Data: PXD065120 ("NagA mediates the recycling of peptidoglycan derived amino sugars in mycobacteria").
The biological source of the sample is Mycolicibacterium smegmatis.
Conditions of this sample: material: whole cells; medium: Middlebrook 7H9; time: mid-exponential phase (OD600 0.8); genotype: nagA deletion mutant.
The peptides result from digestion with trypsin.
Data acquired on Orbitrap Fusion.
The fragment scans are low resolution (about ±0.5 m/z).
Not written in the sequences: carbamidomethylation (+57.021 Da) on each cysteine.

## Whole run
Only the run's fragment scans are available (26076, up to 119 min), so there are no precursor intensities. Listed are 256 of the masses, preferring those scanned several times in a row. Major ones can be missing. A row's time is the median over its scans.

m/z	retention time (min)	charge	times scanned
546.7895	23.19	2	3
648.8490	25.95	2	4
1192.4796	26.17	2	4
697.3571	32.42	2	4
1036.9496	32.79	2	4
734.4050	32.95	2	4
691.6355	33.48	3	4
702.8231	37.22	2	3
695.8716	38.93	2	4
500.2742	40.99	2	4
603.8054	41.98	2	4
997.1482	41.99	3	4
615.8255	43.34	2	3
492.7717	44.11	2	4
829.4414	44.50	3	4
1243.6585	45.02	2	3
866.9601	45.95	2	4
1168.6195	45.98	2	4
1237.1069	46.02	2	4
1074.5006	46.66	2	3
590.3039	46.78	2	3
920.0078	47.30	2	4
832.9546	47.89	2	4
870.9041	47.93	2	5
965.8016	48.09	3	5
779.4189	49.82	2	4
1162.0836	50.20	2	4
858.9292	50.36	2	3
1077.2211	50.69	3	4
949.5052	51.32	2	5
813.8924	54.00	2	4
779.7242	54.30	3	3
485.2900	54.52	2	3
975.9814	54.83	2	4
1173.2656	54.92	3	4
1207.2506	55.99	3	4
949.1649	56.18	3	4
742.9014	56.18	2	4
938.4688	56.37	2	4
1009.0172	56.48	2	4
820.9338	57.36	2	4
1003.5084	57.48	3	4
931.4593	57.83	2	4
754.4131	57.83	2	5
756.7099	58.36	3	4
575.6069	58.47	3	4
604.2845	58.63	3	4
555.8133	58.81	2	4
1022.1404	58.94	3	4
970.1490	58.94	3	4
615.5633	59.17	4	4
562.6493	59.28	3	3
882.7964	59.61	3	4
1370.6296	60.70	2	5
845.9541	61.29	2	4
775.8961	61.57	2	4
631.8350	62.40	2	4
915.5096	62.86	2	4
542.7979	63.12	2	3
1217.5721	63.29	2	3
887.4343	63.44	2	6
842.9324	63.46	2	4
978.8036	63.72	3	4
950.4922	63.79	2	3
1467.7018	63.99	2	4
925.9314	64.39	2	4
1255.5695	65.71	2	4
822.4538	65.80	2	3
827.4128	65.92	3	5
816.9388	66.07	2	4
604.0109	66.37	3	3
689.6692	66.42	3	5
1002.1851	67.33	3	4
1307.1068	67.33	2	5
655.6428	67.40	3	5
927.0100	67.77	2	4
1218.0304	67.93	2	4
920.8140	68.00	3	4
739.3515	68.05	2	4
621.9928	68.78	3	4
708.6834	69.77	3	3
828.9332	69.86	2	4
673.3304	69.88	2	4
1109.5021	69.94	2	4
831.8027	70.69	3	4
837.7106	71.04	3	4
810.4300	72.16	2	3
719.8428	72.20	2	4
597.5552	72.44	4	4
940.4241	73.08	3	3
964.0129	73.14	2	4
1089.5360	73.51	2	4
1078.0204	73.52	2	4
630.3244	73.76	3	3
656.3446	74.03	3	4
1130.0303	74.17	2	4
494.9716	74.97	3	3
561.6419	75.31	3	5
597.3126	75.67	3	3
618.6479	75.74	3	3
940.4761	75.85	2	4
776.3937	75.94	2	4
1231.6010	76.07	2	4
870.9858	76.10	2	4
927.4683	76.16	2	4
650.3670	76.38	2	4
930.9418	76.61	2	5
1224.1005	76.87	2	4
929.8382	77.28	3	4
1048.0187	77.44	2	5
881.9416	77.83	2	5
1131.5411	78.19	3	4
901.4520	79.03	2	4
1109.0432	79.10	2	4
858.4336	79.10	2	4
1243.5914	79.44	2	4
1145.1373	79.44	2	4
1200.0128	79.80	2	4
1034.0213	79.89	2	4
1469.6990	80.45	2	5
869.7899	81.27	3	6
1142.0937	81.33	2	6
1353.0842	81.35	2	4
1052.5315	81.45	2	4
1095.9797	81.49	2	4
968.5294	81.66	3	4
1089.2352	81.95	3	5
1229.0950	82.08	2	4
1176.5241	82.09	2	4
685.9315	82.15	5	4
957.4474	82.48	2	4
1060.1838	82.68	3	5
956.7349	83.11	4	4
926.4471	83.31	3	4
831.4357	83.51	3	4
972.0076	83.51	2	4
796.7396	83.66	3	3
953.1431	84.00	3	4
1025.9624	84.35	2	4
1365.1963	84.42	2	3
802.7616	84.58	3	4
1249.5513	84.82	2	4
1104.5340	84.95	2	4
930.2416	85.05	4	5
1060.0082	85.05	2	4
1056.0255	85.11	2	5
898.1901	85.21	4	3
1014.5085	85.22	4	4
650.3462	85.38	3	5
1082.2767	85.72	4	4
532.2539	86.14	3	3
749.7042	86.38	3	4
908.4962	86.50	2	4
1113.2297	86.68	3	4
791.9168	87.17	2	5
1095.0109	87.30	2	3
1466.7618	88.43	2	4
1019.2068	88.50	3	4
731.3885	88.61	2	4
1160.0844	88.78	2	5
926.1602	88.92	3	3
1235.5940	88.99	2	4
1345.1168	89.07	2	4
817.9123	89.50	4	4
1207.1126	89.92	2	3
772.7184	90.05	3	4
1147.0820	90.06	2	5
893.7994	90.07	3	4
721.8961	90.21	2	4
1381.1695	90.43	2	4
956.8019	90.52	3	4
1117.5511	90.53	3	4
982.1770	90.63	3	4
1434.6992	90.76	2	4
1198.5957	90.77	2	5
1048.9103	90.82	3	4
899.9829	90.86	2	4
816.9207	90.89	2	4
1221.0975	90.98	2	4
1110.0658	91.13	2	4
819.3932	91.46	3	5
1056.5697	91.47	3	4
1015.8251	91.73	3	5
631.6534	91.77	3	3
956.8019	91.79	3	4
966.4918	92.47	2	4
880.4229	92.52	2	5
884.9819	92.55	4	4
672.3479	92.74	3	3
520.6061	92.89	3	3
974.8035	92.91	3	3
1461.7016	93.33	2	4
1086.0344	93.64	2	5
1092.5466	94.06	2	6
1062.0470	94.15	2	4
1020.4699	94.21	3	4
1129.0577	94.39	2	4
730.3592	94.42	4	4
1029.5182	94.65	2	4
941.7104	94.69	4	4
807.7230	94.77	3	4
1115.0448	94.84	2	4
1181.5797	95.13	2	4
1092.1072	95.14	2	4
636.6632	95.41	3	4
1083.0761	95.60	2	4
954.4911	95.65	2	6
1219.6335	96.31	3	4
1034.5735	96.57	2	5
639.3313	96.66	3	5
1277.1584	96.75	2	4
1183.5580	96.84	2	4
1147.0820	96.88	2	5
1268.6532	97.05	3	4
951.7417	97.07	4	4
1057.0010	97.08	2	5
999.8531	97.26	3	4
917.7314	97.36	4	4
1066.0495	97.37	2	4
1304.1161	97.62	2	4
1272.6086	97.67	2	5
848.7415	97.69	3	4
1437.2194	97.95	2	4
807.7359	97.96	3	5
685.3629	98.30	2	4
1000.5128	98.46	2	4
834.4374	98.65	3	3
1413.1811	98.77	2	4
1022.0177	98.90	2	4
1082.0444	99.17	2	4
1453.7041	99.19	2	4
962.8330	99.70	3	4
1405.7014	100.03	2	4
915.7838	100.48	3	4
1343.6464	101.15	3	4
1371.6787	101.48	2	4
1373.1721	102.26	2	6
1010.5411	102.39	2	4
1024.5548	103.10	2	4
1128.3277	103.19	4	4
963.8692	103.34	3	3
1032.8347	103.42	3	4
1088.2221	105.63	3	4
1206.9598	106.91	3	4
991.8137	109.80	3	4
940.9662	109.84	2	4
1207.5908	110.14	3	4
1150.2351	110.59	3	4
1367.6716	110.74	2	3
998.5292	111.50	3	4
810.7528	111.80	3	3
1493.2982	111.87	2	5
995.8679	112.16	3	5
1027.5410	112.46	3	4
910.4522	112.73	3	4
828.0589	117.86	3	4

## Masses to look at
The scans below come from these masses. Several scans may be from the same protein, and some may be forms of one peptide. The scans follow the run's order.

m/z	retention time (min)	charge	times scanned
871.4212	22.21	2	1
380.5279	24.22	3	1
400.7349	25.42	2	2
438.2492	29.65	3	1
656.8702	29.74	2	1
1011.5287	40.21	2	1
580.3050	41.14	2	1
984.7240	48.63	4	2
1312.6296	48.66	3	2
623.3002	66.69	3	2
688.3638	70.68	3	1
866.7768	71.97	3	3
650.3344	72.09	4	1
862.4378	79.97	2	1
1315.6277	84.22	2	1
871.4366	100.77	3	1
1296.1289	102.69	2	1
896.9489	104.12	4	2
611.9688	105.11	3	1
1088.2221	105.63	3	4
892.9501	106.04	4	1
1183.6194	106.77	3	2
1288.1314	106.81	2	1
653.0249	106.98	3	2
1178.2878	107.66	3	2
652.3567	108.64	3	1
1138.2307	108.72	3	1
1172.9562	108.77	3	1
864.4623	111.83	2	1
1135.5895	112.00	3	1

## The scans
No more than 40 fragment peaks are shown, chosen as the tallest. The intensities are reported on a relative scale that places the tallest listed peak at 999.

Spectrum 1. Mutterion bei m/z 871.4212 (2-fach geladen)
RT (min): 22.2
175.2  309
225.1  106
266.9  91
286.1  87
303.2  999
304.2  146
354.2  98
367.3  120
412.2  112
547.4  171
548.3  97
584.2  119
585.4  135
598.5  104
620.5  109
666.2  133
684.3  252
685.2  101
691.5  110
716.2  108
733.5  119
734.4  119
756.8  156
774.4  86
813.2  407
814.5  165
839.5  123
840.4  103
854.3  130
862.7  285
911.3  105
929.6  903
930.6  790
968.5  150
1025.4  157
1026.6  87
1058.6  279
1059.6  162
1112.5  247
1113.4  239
Interpreted peaks:
m/z 175.2: y1 +R
m/z 303.2: y2 +K
m/z 733.5: y6
m/z 929.6: y8 +PV
m/z 1058.6: y9 +E
m/z 598.5: y10^2 +H
m/z 756.8: y13^2 +DDS
m/z 684.3: b6
m/z 813.2: b7 +E
m/z 814.5: y7-H2O
m/z 666.2: b6-H2O
m/z 862.7: parent-H2O^2
m/z 685.2: b6 isotope
m/z 1059.6: y9 isotope
Peptide call: TQDDSHEPVTITDKR [0.99]

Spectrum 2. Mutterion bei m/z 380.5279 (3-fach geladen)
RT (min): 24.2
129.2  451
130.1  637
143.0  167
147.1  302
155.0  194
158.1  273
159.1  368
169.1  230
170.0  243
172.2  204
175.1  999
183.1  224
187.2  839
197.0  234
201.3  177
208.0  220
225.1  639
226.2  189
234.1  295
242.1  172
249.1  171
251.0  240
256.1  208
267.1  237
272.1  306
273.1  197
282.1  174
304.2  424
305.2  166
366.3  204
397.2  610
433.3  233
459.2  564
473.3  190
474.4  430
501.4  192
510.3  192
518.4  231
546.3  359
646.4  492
Interpreted peaks:
m/z 147.1: y1 +K
m/z 501.4: y5
m/z 251.0: y5^2
m/z 225.1: b2 +SH
m/z 282.1: b3 +G
m/z 397.2: b4 +D
m/z 510.3: b5 +L
m/z 129.2: y1-H2O
Peptide call: SHGDLESGPLK [0.99]

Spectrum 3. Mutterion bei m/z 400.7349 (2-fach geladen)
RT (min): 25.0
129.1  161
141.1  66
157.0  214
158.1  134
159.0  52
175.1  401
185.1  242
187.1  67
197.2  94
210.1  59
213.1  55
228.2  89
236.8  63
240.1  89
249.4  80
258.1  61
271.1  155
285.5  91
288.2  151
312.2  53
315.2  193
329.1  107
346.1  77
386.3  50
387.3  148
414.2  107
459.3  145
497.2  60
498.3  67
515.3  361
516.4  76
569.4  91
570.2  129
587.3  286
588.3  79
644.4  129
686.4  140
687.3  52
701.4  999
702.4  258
Interpreted peaks:
m/z 175.1: y1 +R
m/z 288.2: y2 +I
m/z 387.3: y3 +V
m/z 515.3: y4 +Q
m/z 644.4: y5 +E
m/z 701.4: y6 +G
m/z 414.2: b4
m/z 271.1: y2-NH3
m/z 498.3: y4-NH3
m/z 129.1: a2
m/z 386.3: a4
m/z 516.4: y4 isotope
m/z 702.4: y6 isotope
Peptide call: VGEQVIR [0.99]

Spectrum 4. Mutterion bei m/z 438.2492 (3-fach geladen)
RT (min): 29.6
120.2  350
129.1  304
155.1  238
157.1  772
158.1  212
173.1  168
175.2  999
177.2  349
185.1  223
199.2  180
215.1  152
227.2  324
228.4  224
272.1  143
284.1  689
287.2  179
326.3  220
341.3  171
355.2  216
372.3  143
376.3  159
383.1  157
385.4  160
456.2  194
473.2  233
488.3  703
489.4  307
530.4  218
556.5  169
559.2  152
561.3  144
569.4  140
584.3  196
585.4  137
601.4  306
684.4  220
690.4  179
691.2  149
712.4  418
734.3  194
Interpreted peaks:
m/z 175.2: y1 +R
m/z 488.3: y4 +IAE
m/z 601.4: y5 +L
m/z 185.1: b2 +AL
m/z 341.3: b3 +R
m/z 456.2: b4 +D
m/z 584.3: b5 +Q
m/z 712.4: b6 +Q
m/z 287.2: y2-NH3
m/z 157.1: a2 or y1-H2O
m/z 489.4: y4 isotope
Peptide call: ALRDQQLIAER [0.99]

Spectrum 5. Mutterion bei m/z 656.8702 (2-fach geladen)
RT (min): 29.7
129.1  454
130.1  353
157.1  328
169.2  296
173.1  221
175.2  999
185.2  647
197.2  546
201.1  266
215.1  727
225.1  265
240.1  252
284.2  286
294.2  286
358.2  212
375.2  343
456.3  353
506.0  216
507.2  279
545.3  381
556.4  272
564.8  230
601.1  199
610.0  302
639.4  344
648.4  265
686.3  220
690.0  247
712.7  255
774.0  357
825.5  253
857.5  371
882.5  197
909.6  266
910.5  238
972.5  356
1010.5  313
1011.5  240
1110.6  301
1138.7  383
Same neutral mass as scan 4, at another charge and at about the same time. Recurring here: scan 4's b2, b4 and y1.
Interpreted peaks:
m/z 175.2: y1 +R
m/z 375.2: y3 +AE
m/z 857.5: y7
m/z 972.5: y8 +D
m/z 564.8: y9^2 +R
m/z 185.2: b2 +AL
m/z 456.3: b4 +RD
m/z 825.5: b7 +QQL
m/z 1138.7: b10 +IAE
m/z 358.2: y3-NH3
m/z 157.1: a2
Peptide call: ALRDQQLIAER [0.99]

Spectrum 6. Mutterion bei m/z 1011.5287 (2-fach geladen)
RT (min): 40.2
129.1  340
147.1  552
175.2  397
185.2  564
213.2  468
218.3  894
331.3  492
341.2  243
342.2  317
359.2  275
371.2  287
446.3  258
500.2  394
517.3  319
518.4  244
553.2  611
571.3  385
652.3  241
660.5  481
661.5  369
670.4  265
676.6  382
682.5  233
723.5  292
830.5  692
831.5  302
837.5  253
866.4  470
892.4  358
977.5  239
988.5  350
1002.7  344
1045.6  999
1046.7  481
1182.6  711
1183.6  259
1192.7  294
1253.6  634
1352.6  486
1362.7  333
Interpreted peaks:
m/z 147.1: y1 +K
m/z 218.3: y2 +A
m/z 331.3: y3 +I
m/z 446.3: y4 +D
m/z 517.3: y5 +A
m/z 830.5: y8 +PSE
m/z 988.5: y10 +GT
m/z 1045.6: y11 +G
m/z 1182.6: y12 +H
m/z 1253.6: y13 +A
m/z 1352.6: y14 +V
m/z 213.2: b2 +VL
m/z 342.2: b3 +E
m/z 571.3: b5 +QT
m/z 670.4: b6 +V
m/z 977.5: b9 +VAH
m/z 1192.7: b12 +GGT
m/z 129.1: y1-H2O
m/z 553.2: b5-H2O
m/z 652.3: b6-H2O
m/z 837.5: b17-H2O^2
m/z 185.2: a2
m/z 1002.7: parent-H2O^2
m/z 831.5: y8 isotope
m/z 1046.7: y11 isotope
m/z 1183.6: y12 isotope
Peptide call: VLEQTVVAHGGTPSEADIAK [0.99]

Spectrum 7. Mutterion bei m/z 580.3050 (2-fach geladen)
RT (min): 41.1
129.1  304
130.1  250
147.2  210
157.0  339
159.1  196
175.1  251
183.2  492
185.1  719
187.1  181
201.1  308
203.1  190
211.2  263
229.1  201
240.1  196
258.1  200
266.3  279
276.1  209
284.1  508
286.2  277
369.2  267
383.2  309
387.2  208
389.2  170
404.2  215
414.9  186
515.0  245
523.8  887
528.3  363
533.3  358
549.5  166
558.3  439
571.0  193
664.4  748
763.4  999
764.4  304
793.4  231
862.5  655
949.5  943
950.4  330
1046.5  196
Interpreted peaks:
m/z 147.2: y1 +K
m/z 276.1: y2 +E
m/z 404.2: y3 +Q
m/z 533.3: y4 +E
m/z 664.4: y5 +M
m/z 763.4: y6 +V
m/z 862.5: y7 +V
m/z 949.5: y8 +S
m/z 1046.5: y9 +P
m/z 523.8: y9^2
m/z 211.2: b2 +LP
m/z 129.1: y1-H2O
m/z 258.1: y2-H2O
m/z 387.2: y3-NH3
m/z 183.2: a2
m/z 369.2: a4
m/z 764.4: y6 isotope
m/z 950.4: y8 isotope
Peptide call: LPSVVMEQEK [0.99]

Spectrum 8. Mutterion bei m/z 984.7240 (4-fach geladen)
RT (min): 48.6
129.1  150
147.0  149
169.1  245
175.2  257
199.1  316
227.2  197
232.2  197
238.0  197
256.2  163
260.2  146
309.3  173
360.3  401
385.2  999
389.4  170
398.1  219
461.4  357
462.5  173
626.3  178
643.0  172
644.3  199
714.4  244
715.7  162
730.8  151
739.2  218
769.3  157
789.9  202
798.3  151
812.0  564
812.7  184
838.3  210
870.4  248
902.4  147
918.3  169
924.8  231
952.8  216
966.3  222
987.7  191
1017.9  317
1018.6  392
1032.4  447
Interpreted peaks:
m/z 147.0: y1 +K
m/z 260.2: y2 +L
m/z 389.4: y3 +E
m/z 385.2: b3 +RID
m/z 769.3: b7
m/z 812.0: b15^2
m/z 924.8: b17^2 +PQ
m/z 1032.4: b20^2 +GSA
m/z 902.4: y8-H2O
m/z 987.7: b19-H2O^2
m/z 870.4: a8
m/z 129.1: a1 or y1-H2O
Peptide call: RIDPETGEVREPAATPQGSAPASAAPETGGDSDEVTELK [0.90]

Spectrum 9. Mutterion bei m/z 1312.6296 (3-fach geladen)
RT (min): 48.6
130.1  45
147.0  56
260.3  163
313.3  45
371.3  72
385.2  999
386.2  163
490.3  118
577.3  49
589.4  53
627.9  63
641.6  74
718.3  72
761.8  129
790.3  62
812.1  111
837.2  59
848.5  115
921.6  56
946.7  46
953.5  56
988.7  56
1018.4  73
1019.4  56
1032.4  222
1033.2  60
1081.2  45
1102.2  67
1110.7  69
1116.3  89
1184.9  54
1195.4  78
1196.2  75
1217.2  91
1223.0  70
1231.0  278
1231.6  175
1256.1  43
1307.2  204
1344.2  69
Same neutral mass as scan 8, at another charge and at about the same time. Shared peaks include that scan's b3, b15^2, b20^2, y1 and y2.
Interpreted peaks:
m/z 147.0: y1 +K
m/z 260.3: y2 +L
m/z 490.3: y4 +TE
m/z 589.4: y5 +V
m/z 718.3: y6 +E
m/z 1184.9: y36^3
m/z 1223.0: y37^3 +D
m/z 385.2: b3 +RID
m/z 577.3: b10^2
m/z 761.8: b14^2
m/z 812.1: b15^2 +T
m/z 1032.4: b20^2
m/z 1116.3: b22^2 +PA
m/z 1195.4: b24^2 +SA
m/z 1231.0: b25^2 +A
m/z 130.1: y1-NH3
m/z 371.3: y3-H2O
m/z 1018.4: y9-NH3
m/z 1217.2: y37-H2O^3 or y37-NH3^3
m/z 386.2: b3 isotope
m/z 1019.4: y9-NH3 isotope
Peptide call: RIDPETGEVREPAATPQGSAPASAAPETGGDSDEVTELK [0.90]

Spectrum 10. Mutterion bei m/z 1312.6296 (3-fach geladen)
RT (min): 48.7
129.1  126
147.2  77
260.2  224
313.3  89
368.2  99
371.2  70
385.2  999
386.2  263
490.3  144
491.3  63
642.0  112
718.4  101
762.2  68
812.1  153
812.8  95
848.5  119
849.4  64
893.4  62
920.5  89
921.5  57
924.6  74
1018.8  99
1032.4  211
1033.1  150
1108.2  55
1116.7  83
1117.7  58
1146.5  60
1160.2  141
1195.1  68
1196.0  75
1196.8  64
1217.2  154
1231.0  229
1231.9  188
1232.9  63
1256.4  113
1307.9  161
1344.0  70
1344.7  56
The same precursor as scan 9 and at about the same time. Shared peaks include scan 9's b15^2, b20^2, b24^2, b25^2, y1, y2, y4 and y6.
Interpreted peaks:
m/z 147.2: y1 +K
m/z 260.2: y2 +L
m/z 490.3: y4 +TE
m/z 718.4: y6 +EV
m/z 920.5: y8 +SD
m/z 385.2: b3 +RID
m/z 642.0: b11^2
m/z 812.1: b15^2
m/z 924.6: b17^2 +PQ
m/z 1032.4: b20^2 +GSA
m/z 1195.1: b24^2
m/z 1231.0: b25^2 +A
m/z 1344.0: b27^2 +PE
m/z 371.2: y3-H2O
m/z 368.2: b3-NH3
m/z 129.1: a1 or y1-H2O
m/z 386.2: b3 isotope
m/z 491.3: y4 isotope
m/z 921.5: y8 isotope
Peptide call: RIDPETGEVREPAATPQGSAPASAAPETGGDSDEVTELK [0.90]

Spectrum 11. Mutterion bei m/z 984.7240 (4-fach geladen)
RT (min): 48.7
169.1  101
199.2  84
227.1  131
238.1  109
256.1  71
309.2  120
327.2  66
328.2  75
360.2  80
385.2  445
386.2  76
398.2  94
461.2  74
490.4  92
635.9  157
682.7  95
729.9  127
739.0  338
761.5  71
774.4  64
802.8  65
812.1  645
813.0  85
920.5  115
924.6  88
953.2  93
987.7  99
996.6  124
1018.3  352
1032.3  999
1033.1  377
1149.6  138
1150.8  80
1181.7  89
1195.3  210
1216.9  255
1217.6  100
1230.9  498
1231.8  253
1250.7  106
The same precursor as scan 8 and at about the same time. The peaks in common include that scan's b3, b15^2, b17^2 and b20^2.
Interpreted peaks:
m/z 490.4: y4
m/z 360.2: y6^2 +EV
m/z 920.5: y8 +SD
m/z 461.2: y8^2
m/z 1149.6: y11 +GGD
m/z 1250.7: y12 +T
m/z 739.0: y14^2 +PE
m/z 774.4: y15^2 +A
m/z 385.2: b3 +RID
m/z 761.5: b14^2
m/z 812.1: b15^2 +T
m/z 924.6: b17^2 +PQ
m/z 953.2: b18^2 +G
m/z 996.6: b19^2 +S
m/z 1032.3: b20^2 +A
m/z 1195.3: b24^2
m/z 1230.9: b25^2 +A
m/z 987.7: b19-H2O^2
m/z 386.2: b3 isotope
m/z 1150.8: y11 isotope
Peptide call: RIDPETGEVREPAATPQGSAPASAAPETGGDSDEVTELK [0.90]

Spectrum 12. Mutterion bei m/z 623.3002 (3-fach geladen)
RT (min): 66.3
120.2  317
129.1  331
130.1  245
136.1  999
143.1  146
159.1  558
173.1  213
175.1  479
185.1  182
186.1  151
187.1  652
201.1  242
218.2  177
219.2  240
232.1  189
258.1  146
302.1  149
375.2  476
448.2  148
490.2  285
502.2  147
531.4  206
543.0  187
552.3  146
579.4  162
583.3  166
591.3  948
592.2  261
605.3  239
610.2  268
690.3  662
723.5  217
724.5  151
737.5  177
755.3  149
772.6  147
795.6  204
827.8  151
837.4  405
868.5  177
Interpreted peaks:
m/z 175.1: y1 +R
m/z 375.2: y3 +AE
m/z 490.2: y4 +D
m/z 591.3: y5 +T
m/z 690.3: y6 +V
m/z 837.4: y7 +F
m/z 448.2: b4
m/z 868.5: b8
m/z 583.3: a5
m/z 120.2: Imm-F
m/z 136.1: Imm-Y
m/z 592.2: y5 isotope
Peptide call: FDKGYISGYFVTDAER [0.99]

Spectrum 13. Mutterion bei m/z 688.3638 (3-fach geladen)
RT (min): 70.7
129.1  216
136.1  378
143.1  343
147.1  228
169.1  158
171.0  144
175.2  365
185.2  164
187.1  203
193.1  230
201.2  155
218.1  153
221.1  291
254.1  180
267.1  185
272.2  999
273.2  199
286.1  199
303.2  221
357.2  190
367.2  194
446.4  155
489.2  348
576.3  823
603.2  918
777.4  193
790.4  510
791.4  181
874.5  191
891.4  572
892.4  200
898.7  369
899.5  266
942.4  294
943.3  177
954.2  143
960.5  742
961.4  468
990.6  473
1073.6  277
Interpreted peaks:
m/z 175.2: y1 +R
m/z 303.2: y2 +Q
m/z 489.2: y4 +GE
m/z 576.3: y5 +S
m/z 790.4: y7 +TL
m/z 960.5: y9 +GL
m/z 1073.6: y10 +I
m/z 143.1: b2 +AA
m/z 272.2: b3 +E
m/z 777.4: b7
m/z 891.4: b8 +N
m/z 446.4: b8^2
m/z 990.6: b9 +V
m/z 286.1: y2-NH3
m/z 254.1: b3-H2O
m/z 874.5: b8-NH3
m/z 136.1: Imm-Y
m/z 791.4: y7 isotope
m/z 892.4: b8 isotope
m/z 961.4: y9 isotope
Peptide call: AAEKYDVNVIGLTLSGEQR [0.99]

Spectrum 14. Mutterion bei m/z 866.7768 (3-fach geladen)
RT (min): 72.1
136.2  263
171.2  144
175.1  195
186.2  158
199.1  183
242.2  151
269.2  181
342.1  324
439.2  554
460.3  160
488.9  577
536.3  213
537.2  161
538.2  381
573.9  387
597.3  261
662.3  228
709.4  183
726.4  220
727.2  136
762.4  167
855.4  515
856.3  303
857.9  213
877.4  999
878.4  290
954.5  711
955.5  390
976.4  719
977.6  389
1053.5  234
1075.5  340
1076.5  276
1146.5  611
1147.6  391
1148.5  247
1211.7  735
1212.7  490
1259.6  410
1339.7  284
Interpreted peaks:
m/z 175.1: y1 +R
m/z 460.3: y4 +TLA
m/z 597.3: y5 +H
m/z 726.4: y6 +E
m/z 855.4: y7 +E
m/z 954.5: y8 +V
m/z 1053.5: y9 +V
m/z 1211.7: y11 +GT
m/z 1339.7: y12 +Q
m/z 536.3: b4
m/z 877.4: b7 +PED
m/z 439.2: b7^2
m/z 976.4: b8 +V
m/z 488.9: b8^2
m/z 1075.5: b9 +V
m/z 538.2: b9^2
m/z 1146.5: b10 +A
m/z 573.9: b10^2
m/z 1259.6: b11 +L
m/z 709.4: y6-NH3
m/z 762.4: b6 or y14^2
m/z 136.2: Imm-Y
m/z 727.2: y6 isotope
m/z 856.3: y7 isotope
m/z 878.4: b7 isotope
m/z 955.5: y8 isotope
m/z 977.6: b8 isotope
m/z 1076.5: b9 isotope
m/z 1147.6: b10 isotope
Peptide call: RDYTPEDVVALQGTVVEEHTLAR [0.99]

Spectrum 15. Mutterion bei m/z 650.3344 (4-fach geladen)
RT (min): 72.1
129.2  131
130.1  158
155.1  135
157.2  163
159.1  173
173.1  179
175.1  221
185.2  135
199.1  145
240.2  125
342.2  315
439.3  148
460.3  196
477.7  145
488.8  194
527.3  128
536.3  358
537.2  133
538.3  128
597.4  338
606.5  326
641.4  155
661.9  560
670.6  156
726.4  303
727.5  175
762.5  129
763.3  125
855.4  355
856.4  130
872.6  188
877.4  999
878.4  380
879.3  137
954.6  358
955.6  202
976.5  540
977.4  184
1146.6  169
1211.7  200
Same neutral mass as scan 14, in a different charge state and at about the same time. Recurring here: that scan's b10, y1, y4, y5, y6, y7, y8 and y11.
Interpreted peaks:
m/z 175.1: y1 +R
m/z 460.3: y4 +TLA
m/z 597.4: y5 +H
m/z 726.4: y6 +E
m/z 855.4: y7 +E
m/z 954.6: y8 +V
m/z 527.3: y9^2 +V
m/z 1211.7: y11 +GT
m/z 606.5: y11^2
m/z 670.6: y12^2 +Q
m/z 536.3: b4
m/z 877.4: b7 +PED
m/z 439.3: b7^2
m/z 976.5: b8 +V
m/z 488.8: b8^2
m/z 1146.6: b10 +VA
m/z 872.6: b16^2
m/z 157.2: y1-H2O
m/z 129.2: a1
m/z 762.5: y14^2 or b6
m/z 537.2: b4 isotope
m/z 727.5: y6 isotope
m/z 856.4: y7 isotope
m/z 878.4: b7 isotope
m/z 955.6: y8 isotope
m/z 977.4: b8 isotope
Peptide call: RDYTPEDVVALQGTVVEEHTLAR [0.99]

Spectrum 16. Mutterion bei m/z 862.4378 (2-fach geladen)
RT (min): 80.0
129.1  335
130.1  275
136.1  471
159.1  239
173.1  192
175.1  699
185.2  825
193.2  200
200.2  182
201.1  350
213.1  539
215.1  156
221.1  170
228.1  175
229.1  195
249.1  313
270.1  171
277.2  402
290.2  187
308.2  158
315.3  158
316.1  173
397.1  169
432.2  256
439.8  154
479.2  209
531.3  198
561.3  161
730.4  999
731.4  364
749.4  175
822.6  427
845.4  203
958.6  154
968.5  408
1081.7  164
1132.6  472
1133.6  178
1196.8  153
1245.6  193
Interpreted peaks:
m/z 175.1: y1 +R
m/z 730.4: y8
m/z 845.4: y9 +D
m/z 958.6: y10 +L
m/z 1132.6: y12 +SS
m/z 1245.6: y13 +I
m/z 277.2: b2 +YL
m/z 479.2: b4 +MA
m/z 228.1: y2-H2O
m/z 229.1: y2-NH3
m/z 249.1: a2
m/z 731.4: y8 isotope
m/z 1133.6: y12 isotope
Peptide call: YLMAISSLDPTSAGAAR [0.90]

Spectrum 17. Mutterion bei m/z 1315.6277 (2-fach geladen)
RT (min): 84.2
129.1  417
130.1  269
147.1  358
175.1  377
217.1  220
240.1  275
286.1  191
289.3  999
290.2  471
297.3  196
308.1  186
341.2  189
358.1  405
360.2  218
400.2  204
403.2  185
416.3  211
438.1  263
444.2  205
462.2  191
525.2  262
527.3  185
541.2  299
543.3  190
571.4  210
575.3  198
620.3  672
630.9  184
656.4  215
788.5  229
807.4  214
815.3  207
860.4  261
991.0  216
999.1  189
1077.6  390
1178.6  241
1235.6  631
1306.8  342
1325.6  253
Interpreted peaks:
m/z 175.1: y1 +R
m/z 400.2: y3 +PQ
m/z 620.3: y5 +GY
m/z 1077.6: y10
m/z 1178.6: y11 +T
m/z 1325.6: y12 +F
m/z 444.2: b4
m/z 543.3: b5 +V
m/z 656.4: b6 +I
m/z 286.1: y2-NH3
m/z 240.1: b2-H2O
m/z 525.2: b5-H2O
m/z 1306.8: parent-H2O^2
Peptide call: EQADVIVDNLAHFTPSGTDGYPQR [0.90]

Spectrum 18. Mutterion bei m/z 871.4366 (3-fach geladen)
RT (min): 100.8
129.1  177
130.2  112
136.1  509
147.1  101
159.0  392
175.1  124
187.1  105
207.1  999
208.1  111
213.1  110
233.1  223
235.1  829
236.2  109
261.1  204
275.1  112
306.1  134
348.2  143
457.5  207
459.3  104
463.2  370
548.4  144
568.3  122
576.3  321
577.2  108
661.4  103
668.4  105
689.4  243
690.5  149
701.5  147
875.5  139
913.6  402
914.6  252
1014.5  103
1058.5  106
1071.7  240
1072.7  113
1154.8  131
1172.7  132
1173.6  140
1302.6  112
Interpreted peaks:
m/z 147.1: y1 +K
m/z 275.1: y2 +K
m/z 459.3: y4 +LA
m/z 701.5: y6 +LE
m/z 913.6: y8 +PD
m/z 457.5: y8^2
m/z 1014.5: y9 +T
m/z 1071.7: y10 +G
m/z 1172.7: y11 +T
m/z 235.1: b2 +AY
m/z 306.1: b3 +A
m/z 548.4: b5-H2O
m/z 207.1: a2
m/z 136.1: Imm-Y
m/z 159.0: Imm-W
m/z 914.6: y8 isotope
m/z 1072.7: y10 isotope
Peptide call: AYAPYSDLIWMETGTPDLELAKK [0.90]

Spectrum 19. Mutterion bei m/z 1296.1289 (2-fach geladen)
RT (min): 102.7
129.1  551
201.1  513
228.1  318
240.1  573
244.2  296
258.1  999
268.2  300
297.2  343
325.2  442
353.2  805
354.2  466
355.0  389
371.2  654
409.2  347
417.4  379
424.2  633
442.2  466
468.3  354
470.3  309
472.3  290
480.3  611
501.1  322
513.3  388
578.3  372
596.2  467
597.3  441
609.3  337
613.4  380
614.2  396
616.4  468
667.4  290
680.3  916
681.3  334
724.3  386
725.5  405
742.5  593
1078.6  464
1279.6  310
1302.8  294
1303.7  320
Interpreted peaks:
m/z 409.2: y3 +M(ox)DK
m/z 480.3: y4 +A
m/z 609.3: y5 +E
m/z 680.3: y6 +A
m/z 1078.6: y10
m/z 258.1: b2 +EQ
m/z 371.2: b3 +I
m/z 442.2: b4 +A
m/z 513.3: b5 +A
m/z 614.2: b6 +T
m/z 742.5: b8 +AG
m/z 129.1: y1-H2O
m/z 244.2: y2-H2O
m/z 240.1: b2-H2O
m/z 353.2: b3-H2O
m/z 424.2: b4-H2O
m/z 596.2: b6-H2O
m/z 667.4: b7-H2O
m/z 724.3: b8-H2O
m/z 681.3: y6 isotope
Peptide call: EQIAATAGISAGDQSIGDLIAEAM(ox)DK [0.90]

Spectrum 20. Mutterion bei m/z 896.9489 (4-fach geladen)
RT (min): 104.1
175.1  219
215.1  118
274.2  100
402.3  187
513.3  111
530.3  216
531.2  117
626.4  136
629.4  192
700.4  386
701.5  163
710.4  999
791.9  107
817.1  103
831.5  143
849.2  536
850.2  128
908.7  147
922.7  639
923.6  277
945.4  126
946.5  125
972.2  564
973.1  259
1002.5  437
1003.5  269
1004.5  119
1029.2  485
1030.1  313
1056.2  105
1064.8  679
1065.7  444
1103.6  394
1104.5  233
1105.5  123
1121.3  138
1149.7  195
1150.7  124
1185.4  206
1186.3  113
Interpreted peaks:
m/z 175.1: y1 +R
m/z 274.2: y2 +V
m/z 402.3: y3 +Q
m/z 530.3: y4 +Q
m/z 629.4: y5 +V
m/z 700.4: y6 +A
m/z 831.5: y7 +M
m/z 945.4: y8 +N
m/z 1002.5: y9 +G
m/z 1103.6: y10 +T
m/z 513.3: b5
m/z 626.4: b6 +L
m/z 791.9: b13^2
m/z 849.2: b14^2 +D
m/z 922.7: b15^2 +F
m/z 972.2: b16^2 +V
m/z 1029.2: b17^2 +N
m/z 1064.8: b18^2 +A
m/z 710.4: b18^3
m/z 1121.3: b19^2 +L
m/z 1149.7: b20^2 +G
m/z 1185.4: b21^2 +A
m/z 701.5: y6 isotope
m/z 1003.5: y9 isotope
m/z 1104.5: y10 isotope
Peptide call: RGAEVLWEQLHDM(ox)DFVNALGALTGNMAVQQVR [0.99]

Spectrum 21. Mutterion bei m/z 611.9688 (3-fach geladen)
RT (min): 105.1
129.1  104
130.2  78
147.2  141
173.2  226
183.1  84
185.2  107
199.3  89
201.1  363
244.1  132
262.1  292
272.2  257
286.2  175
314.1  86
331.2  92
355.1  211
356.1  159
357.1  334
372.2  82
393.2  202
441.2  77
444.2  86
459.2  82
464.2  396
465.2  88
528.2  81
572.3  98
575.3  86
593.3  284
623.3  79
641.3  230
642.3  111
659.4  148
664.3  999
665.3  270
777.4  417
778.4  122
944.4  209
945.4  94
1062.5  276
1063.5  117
Interpreted peaks:
m/z 147.2: y1 +K
m/z 262.1: y2 +D
m/z 393.2: y3 +M
m/z 464.2: y4 +A
m/z 593.3: y5 +E
m/z 664.3: y6 +A
m/z 777.4: y7 +I
m/z 1062.5: y10 +GDL
m/z 201.1: b2 +IS
m/z 272.2: b3 +A
m/z 444.2: b5 +GD
m/z 572.3: b6 +Q
m/z 659.4: b7 +S
m/z 944.4: b10 +IGD
m/z 129.1: y1-H2O
m/z 575.3: y5-H2O
m/z 183.1: b2-H2O
m/z 641.3: b7-H2O
m/z 173.2: a2
m/z 244.1: a3 or y2-H2O
m/z 465.2: y4 isotope
m/z 665.3: y6 isotope
m/z 778.4: y7 isotope
m/z 945.4: b10 isotope
m/z 1063.5: y10 isotope
Peptide call: ISAGDQSIGDLIAEAMDK [0.99]

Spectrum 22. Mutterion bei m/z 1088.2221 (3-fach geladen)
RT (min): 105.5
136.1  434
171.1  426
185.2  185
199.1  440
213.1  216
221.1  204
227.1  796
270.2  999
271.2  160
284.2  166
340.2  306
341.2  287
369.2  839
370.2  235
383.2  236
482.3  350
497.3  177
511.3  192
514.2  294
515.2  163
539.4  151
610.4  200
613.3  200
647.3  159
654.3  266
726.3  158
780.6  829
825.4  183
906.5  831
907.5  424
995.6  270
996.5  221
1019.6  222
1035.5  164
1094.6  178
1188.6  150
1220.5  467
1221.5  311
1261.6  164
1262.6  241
Interpreted peaks:
m/z 1019.6: y9
m/z 654.3: y17^3
m/z 1188.6: y21^2
m/z 221.1: b2 +GY
m/z 613.3: a6
m/z 136.1: Imm-Y
Peptide call: GYISGYFVTDAERQEAVLEDPYILLVSSK [0.60] or other [0.40]

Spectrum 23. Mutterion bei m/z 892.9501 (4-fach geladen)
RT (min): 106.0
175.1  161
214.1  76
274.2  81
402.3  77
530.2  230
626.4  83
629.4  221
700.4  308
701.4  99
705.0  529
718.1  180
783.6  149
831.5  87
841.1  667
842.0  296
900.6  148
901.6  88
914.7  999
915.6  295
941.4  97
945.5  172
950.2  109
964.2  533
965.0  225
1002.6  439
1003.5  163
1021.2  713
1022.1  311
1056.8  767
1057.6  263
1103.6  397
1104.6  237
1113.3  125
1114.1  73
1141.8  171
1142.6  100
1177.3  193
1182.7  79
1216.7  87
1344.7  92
Against scan 20, this peptide measures about 16.00 Da lighter. Shared peaks include that scan's y3, y4, y5, y6, y7, y8, y9 and y10. Moved by the same mass, divided by the ion's charge: scan 20's b13^2 to 783.6, b14^2 to 841.1, b15^2 to 914.7, b16^2 to 964.2, b17^2 to 1021.2.
Interpreted peaks:
m/z 175.1: y1 +R
m/z 274.2: y2 +V
m/z 402.3: y3 +Q
m/z 530.2: y4 +Q
m/z 629.4: y5 +V
m/z 700.4: y6 +A
m/z 831.5: y7 +M
m/z 945.5: y8 +N
m/z 1002.6: y9 +G
m/z 1103.6: y10 +T
m/z 1216.7: y11 +L
m/z 1344.7: y13 +GA
m/z 214.1: b2 +RG
m/z 626.4: b6
m/z 941.4: b8 +WE
m/z 1182.7: b10 +QL
m/z 718.1: b12^2 +HD
m/z 783.6: b13^2 +M
m/z 841.1: b14^2 +D
m/z 914.7: b15^2 +F
m/z 964.2: b16^2 +V
m/z 1021.2: b17^2 +N
m/z 1056.8: b18^2 +A
m/z 705.0: b18^3
m/z 1113.3: b19^2 +L
m/z 1141.8: b20^2 +G
m/z 1177.3: b21^2 +A
m/z 701.4: y6 isotope
m/z 1003.5: y9 isotope
m/z 1104.6: y10 isotope
Peptide call: RGAEVLWEQLHDMDFVNALGALTGNMAVQQVR [0.99]

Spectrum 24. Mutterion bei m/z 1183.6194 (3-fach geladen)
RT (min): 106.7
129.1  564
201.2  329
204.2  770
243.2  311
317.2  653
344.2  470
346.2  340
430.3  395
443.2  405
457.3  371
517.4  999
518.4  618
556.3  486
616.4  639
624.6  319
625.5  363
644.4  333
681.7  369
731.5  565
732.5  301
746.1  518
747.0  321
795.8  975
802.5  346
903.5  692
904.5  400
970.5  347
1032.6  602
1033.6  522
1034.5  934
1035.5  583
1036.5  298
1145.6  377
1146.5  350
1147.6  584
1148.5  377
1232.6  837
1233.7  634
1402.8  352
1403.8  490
Interpreted peaks:
m/z 204.2: y2 +GK
m/z 317.2: y3 +L
m/z 430.3: y4 +L
m/z 517.4: y5 +S
m/z 616.4: y6 +V
m/z 731.5: y7 +D
m/z 802.5: y8 +A
m/z 903.5: y9 +T
m/z 1032.6: y10 +E
m/z 1145.6: y11 +L
m/z 1232.6: y12 +S
m/z 1402.8: y14 +GL
m/z 1034.5: b9
m/z 1147.6: b10 +L
m/z 746.1: b14^2
m/z 129.1: y1-H2O
m/z 443.2: b4-NH3
m/z 732.5: y7 isotope
m/z 904.5: y9 isotope
m/z 1035.5: b9 isotope
m/z 1148.5: b10 isotope
m/z 1233.7: y12 isotope
Peptide call: KAM(ox)LQDM(ox)AILTGGQVISEEVGLSLETADVSLLGK [0.99]

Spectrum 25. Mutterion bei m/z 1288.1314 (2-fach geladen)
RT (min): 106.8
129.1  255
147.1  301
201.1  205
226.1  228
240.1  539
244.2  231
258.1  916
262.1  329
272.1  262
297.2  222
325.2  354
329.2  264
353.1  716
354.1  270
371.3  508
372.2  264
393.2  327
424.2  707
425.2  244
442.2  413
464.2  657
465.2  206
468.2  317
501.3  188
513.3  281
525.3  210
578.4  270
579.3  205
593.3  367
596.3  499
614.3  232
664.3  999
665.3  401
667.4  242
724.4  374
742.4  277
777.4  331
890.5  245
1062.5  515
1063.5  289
Relative to scan 19, the neutral mass is about 15.99 Da lighter. Shared peaks include scan 19's b2, b3, b4, b5, b6 and b8. Moved by the same mass: scan 19's y3 to 393.2, y4 to 464.2, y5 to 593.3, y6 to 664.3, y10 to 1062.5.
Interpreted peaks:
m/z 147.1: y1 +K
m/z 262.1: y2 +D
m/z 393.2: y3 +M
m/z 464.2: y4 +A
m/z 593.3: y5 +E
m/z 664.3: y6 +A
m/z 777.4: y7 +I
m/z 890.5: y8 +L
m/z 1062.5: y10 +GD
m/z 258.1: b2 +EQ
m/z 371.3: b3 +I
m/z 442.2: b4 +A
m/z 513.3: b5 +A
m/z 614.3: b6 +T
m/z 742.4: b8 +AG
m/z 129.1: y1-H2O
m/z 244.2: y2-H2O
m/z 240.1: b2-H2O
m/z 353.1: b3-H2O
m/z 424.2: b4-H2O
m/z 596.3: b6-H2O
m/z 667.4: b7-H2O
m/z 724.4: b8-H2O
m/z 465.2: y4 isotope
m/z 665.3: y6 isotope
m/z 1063.5: y10 isotope
Peptide call: EQIAATAGISAGDQSIGDLIAEAMDK [0.99]

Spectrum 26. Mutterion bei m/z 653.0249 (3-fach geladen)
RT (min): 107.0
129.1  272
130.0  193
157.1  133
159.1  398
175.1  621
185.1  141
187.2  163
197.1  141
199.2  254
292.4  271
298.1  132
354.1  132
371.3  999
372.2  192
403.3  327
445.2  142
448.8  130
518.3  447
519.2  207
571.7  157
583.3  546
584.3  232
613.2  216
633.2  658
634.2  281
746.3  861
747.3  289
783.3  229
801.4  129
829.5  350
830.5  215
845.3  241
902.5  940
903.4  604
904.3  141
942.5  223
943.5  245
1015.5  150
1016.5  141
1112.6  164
Interpreted peaks:
m/z 175.1: y1 +R
m/z 403.3: y3 +LD
m/z 518.3: y4 +D
m/z 633.2: y5 +D
m/z 746.3: y6 +L
m/z 845.3: y7 +V
m/z 902.5: y8 +G
m/z 1015.5: y9 +L
m/z 942.5: b9
m/z 1112.6: b11 +LG
m/z 157.1: y1-H2O
m/z 801.4: a8
m/z 519.2: y4 isotope
m/z 634.2: y5 isotope
m/z 747.3: y6 isotope
m/z 903.4: y8 isotope
Peptide call: TKANVVSELLGVLDDLDR [0.99]

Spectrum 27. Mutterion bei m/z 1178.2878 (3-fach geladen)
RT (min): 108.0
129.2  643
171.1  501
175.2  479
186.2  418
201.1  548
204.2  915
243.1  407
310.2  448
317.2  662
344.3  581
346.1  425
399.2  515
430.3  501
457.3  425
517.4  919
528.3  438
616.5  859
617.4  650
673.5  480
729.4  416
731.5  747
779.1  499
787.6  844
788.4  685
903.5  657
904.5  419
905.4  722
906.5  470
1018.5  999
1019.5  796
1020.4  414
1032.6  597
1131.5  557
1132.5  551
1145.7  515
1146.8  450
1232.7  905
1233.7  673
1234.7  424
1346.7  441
Interpreted peaks:
m/z 204.2: y2 +GK
m/z 317.2: y3 +L
m/z 430.3: y4 +L
m/z 517.4: y5 +S
m/z 616.5: y6 +V
m/z 731.5: y7 +D
m/z 903.5: y9 +TA
m/z 1032.6: y10 +E
m/z 1145.7: y11 +L
m/z 344.3: b6^2
m/z 905.4: b8 +M(ox)A
m/z 1018.5: b9 +I
m/z 1131.5: b10 +L
m/z 1346.7: b13 +TGG
m/z 787.6: b15^2 +QV
m/z 129.2: y1-H2O
m/z 186.2: y2-H2O
m/z 1232.7: y12 or b11
m/z 904.5: y9 isotope
m/z 906.5: b8 isotope
m/z 1019.5: b9 isotope
m/z 1146.8: y11 isotope
Peptide call: KAMLQDM(ox)AILTGGQVISEEVGLSLETADVSLLGK [0.50] or KAM(ox)LQDMAILTGGQVISEEVGLSLETADVSLLGK [0.40]
Localization is not certain.

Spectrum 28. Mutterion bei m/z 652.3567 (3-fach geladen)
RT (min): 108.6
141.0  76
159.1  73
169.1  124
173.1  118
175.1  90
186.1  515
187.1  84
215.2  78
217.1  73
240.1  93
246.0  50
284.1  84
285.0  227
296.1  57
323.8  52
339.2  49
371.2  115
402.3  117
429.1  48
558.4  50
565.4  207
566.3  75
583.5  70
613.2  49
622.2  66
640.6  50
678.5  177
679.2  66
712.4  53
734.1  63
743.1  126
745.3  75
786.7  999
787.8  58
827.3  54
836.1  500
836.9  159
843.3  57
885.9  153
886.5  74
Interpreted peaks:
m/z 175.1: y1 +R
m/z 246.0: y2 +A
m/z 402.3: y3 +R
m/z 745.3: y6 +DLD
m/z 565.4: y10^2
m/z 678.5: y12^2 +LL
m/z 743.1: y13^2 +E
m/z 786.7: y14^2 +S
m/z 836.1: y15^2 +V
m/z 885.9: y16^2 +V
m/z 186.1: b2 +AN
m/z 285.0: b3 +V
m/z 843.3: y7-NH3
m/z 734.1: y13-H2O^2
m/z 169.1: b2-NH3
Peptide call: ANVVSELLGVLDDLDRAR [0.99]

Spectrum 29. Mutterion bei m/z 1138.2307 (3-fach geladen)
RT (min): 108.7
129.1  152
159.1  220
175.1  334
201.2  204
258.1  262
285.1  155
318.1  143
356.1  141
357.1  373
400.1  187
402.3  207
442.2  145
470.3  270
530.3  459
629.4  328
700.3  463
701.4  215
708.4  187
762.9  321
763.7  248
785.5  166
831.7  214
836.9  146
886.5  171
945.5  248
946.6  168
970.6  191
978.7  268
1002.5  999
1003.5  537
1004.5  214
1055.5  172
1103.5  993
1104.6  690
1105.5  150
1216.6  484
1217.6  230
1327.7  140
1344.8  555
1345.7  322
Relative to scan 23, this peptide measures about 156.10 Da lighter. Shared peaks include scan 23's y4, y5, y6, y8, y9, y10, y11 and y13. Moved by the same mass, divided by the ion's charge: that scan's b6 to 470.3 (b5 here), b8 to 785.5 (b7 here), b14^2 to 762.9 (b13^2 here), b18^2 to 978.7 (b17^2 here).
Interpreted peaks:
m/z 175.1: y1 +R
m/z 402.3: y3 +QV
m/z 530.3: y4 +Q
m/z 629.4: y5 +V
m/z 700.3: y6 +A
m/z 945.5: y8 +NM
m/z 1002.5: y9 +G
m/z 1103.5: y10 +T
m/z 1216.6: y11 +L
m/z 1344.8: y13 +GA
m/z 129.1: b2 +GA
m/z 258.1: b3 +E
m/z 357.1: b4 +V
m/z 470.3: b5 +L
m/z 785.5: b7 +WE
m/z 762.9: b13^2
m/z 978.7: b17^2
m/z 1327.7: y13-NH3
m/z 442.2: a5
m/z 159.1: Imm-W
m/z 701.4: y6 isotope
m/z 946.6: y8 isotope
m/z 1003.5: y9 isotope
m/z 1104.6: y10 isotope
m/z 1217.6: y11 isotope
m/z 1345.7: y13 isotope
Peptide call: GAEVLWEQLHDMDFVNALGALTGNMAVQQVR [0.99]

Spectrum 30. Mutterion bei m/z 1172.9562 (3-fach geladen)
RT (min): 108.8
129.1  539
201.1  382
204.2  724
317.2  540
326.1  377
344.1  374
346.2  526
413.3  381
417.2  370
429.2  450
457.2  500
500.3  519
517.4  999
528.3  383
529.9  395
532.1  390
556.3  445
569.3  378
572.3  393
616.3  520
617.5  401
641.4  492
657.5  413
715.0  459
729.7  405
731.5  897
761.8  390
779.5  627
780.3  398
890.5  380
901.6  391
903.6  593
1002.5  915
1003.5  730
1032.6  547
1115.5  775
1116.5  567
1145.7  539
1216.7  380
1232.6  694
Compared with scan 24, this peptide measures about 31.99 Da lighter. The peaks in common include scan 24's y3, y5, y6, y7, y9, y10, y11 and y12. Shifted by that mass: that scan's b9 to 1002.5, b10 to 1115.5.
Interpreted peaks:
m/z 204.2: y2 +GK
m/z 317.2: y3 +L
m/z 517.4: y5 +SL
m/z 616.3: y6 +V
m/z 731.5: y7 +D
m/z 903.6: y9 +TA
m/z 1032.6: y10 +E
m/z 1145.7: y11 +L
m/z 1232.6: y12 +S
m/z 572.3: b5
m/z 344.1: b6^2 +D
m/z 1002.5: b9 +MAI
m/z 1115.5: b10 +L
m/z 1216.7: b11 +T
m/z 779.5: b15^2
m/z 129.1: y1-H2O
m/z 1003.5: b9 isotope
m/z 1116.5: b10 isotope
Peptide call: KAMLQDMAILTGGQVISEEVGLSLETADVSLLGK [0.90]

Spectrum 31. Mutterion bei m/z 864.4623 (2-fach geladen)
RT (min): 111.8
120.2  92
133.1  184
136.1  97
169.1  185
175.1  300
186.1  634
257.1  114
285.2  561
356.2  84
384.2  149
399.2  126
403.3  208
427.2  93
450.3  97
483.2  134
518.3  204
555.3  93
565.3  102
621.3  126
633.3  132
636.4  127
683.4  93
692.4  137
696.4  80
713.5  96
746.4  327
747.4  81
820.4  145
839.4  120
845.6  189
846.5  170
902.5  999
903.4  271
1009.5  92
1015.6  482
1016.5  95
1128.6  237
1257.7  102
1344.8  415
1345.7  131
Compared with scan 28, this peptide measures about 227.14 Da lighter. The peaks in common include that scan's b2, b3 and y1. Moved by the same mass: scan 28's y6 to 518.3 (y4 here).
Interpreted peaks:
m/z 175.1: y1 +R
m/z 403.3: y3 +LD
m/z 518.3: y4 +D
m/z 633.3: y5 +D
m/z 746.4: y6 +L
m/z 845.6: y7 +V
m/z 902.5: y8 +G
m/z 1015.6: y9 +L
m/z 1128.6: y10 +L
m/z 1257.7: y11 +E
m/z 1344.8: y12 +S
m/z 186.1: b2 +AN
m/z 285.2: b3 +V
m/z 384.2: b4 +V
m/z 713.5: b7 +SEL
m/z 169.1: b2-NH3
m/z 696.4: b7-NH3
m/z 257.1: a3
m/z 356.2: a4
m/z 747.4: y6 isotope
m/z 903.4: y8 isotope
m/z 1016.5: y9 isotope
m/z 1345.7: y12 isotope
Peptide call: ANVVSELLGVLDDLDR [0.99]

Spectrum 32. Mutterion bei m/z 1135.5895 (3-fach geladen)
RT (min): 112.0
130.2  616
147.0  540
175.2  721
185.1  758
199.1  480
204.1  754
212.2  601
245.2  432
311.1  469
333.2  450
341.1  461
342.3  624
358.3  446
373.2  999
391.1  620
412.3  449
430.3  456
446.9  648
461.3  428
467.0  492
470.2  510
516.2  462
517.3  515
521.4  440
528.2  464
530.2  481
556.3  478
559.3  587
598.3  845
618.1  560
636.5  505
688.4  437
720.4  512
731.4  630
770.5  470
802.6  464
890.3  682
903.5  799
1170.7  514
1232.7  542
Relative to scan 24, this peptide measures about 144.09 Da lighter. The peaks in common include scan 24's y2, y4, y5, y7, y8, y9 and y12. Moved by the same mass: scan 24's b9 to 890.3 (b8 here).
Interpreted peaks:
m/z 147.0: y1 +K
m/z 204.1: y2 +G
m/z 430.3: y4 +LL
m/z 517.3: y5 +S
m/z 731.4: y7 +DV
m/z 802.6: y8 +A
m/z 903.5: y9 +T
m/z 1232.7: y12 +SLE
m/z 559.3: b5
m/z 890.3: b8 +M(ox)AI
m/z 412.3: y4-H2O
m/z 185.1: b2-H2O
Peptide call: AMLQDM(ox)AILTGGQVISEEVGLSLETADVSLLGK [0.80] or AM(ox)LQDMAILTGGQVISEEVGLSLETADVSLLGK [0.05]
Localization is not certain.

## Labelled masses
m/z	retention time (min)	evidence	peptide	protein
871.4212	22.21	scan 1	TQDDSHEPVTITDKR	grpE
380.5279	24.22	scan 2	SHGDLESGPLK	grpE
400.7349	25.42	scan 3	VGEQVIR	grpE
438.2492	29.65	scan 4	ALRDQQLIAER	grpE
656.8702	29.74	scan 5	ALRDQQLIAER	grpE
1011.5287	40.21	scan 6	VLEQTVVAHGGTPSEADIAK	Phosphonoacetaldehyde hydrolase (A0R0I8)
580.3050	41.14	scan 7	LPSVVMEQEK	Cyclopropane-fatty-acyl-phospholipid synthase 1 (A0QS49)
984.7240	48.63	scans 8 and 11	RIDPETGEVREPAATPQGSAPASAAPETGGDSDEVTELK	grpE
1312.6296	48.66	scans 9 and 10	RIDPETGEVREPAATPQGSAPASAAPETGGDSDEVTELK	grpE
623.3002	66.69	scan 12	FDKGYISGYFVTDAER	groEL2
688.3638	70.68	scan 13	AAEKYDVNVIGLTLSGEQR	Cyclopropane-fatty-acyl-phospholipid synthase 1 (A0QS49)
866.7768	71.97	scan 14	RDYTPEDVVALQGTVVEEHTLAR	icl
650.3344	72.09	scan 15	RDYTPEDVVALQGTVVEEHTLAR	icl
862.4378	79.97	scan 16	YLMAISSLDPTSAGAAR	Beta-lactamase (A0R788)
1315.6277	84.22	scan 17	EQADVIVDNLAHFTPSGTDGYPQR	Beta-lactamase (A0R788)
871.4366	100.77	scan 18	AYAPYSDLIWMETGTPDLELAKK	icl
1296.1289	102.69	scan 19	EQIAATAGISAGDQSIGDLIAEAM(ox)DK	groEL2
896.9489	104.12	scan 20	RGAEVLWEQLHDM(ox)DFVNALGALTGNMAVQQVR	icl
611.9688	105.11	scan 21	ISAGDQSIGDLIAEAMDK	groEL2
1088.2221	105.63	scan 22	GYISGYFVTDAERQEAVLEDPYILLVSSK (uncertain)	groEL2, if the peptide is right
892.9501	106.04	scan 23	RGAEVLWEQLHDMDFVNALGALTGNMAVQQVR	icl
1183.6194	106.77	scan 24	KAM(ox)LQDM(ox)AILTGGQVISEEVGLSLETADVSLLGK	groEL2
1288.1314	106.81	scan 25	EQIAATAGISAGDQSIGDLIAEAMDK	groEL2
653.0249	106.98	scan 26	TKANVVSELLGVLDDLDR	grpE
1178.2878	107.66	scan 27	KAMLQDM(ox)AILTGGQVISEEVGLSLETADVSLLGK (site uncertain)	groEL2
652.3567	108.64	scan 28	ANVVSELLGVLDDLDRAR	grpE
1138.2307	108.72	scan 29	GAEVLWEQLHDMDFVNALGALTGNMAVQQVR	icl
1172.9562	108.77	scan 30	KAMLQDMAILTGGQVISEEVGLSLETADVSLLGK	groEL2
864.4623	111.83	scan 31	ANVVSELLGVLDDLDR	grpE
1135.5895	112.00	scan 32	AMLQDM(ox)AILTGGQVISEEVGLSLETADVSLLGK (site uncertain)	groEL2

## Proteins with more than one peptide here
- Scans 1, 2, 3, 4, 5, 8, 9, 10, 11, 26, 28 and 31: 8 peptides of Protein GrpE (grpE, A0QQC9). These scans cover residues 2-55, 72-113 and 167-173 of its 216 residues.
- Scans 7 and 13: 2 peptides of Cyclopropane-fatty-acyl-phospholipid synthase 1 (MSMEG_1350, A0QS49). These scans cover residues 81-99 and 204-213 of its 286 residues.
- Scans 12, 19, 21, 24, 25, 27, 30 and 32: 5 peptides of Chaperonin GroEL 2 (groEL2, A0QQU5). These scans cover residues 141-166, 193-208 and 284-317 of its 541 residues. Scan 22 may belong here too.
- Scans 14, 15, 18, 20, 23 and 29: 4 peptides of Isocitrate lyase (icl, I7G4E1). These scans cover residues 28-82 and 274-296 of its 428 residues.
- Scans 16 and 17: 2 peptides of Beta-lactamase (MSMEG_6822, A0R788). These scans cover residues 207-230 and 271-287 of its 303 residues.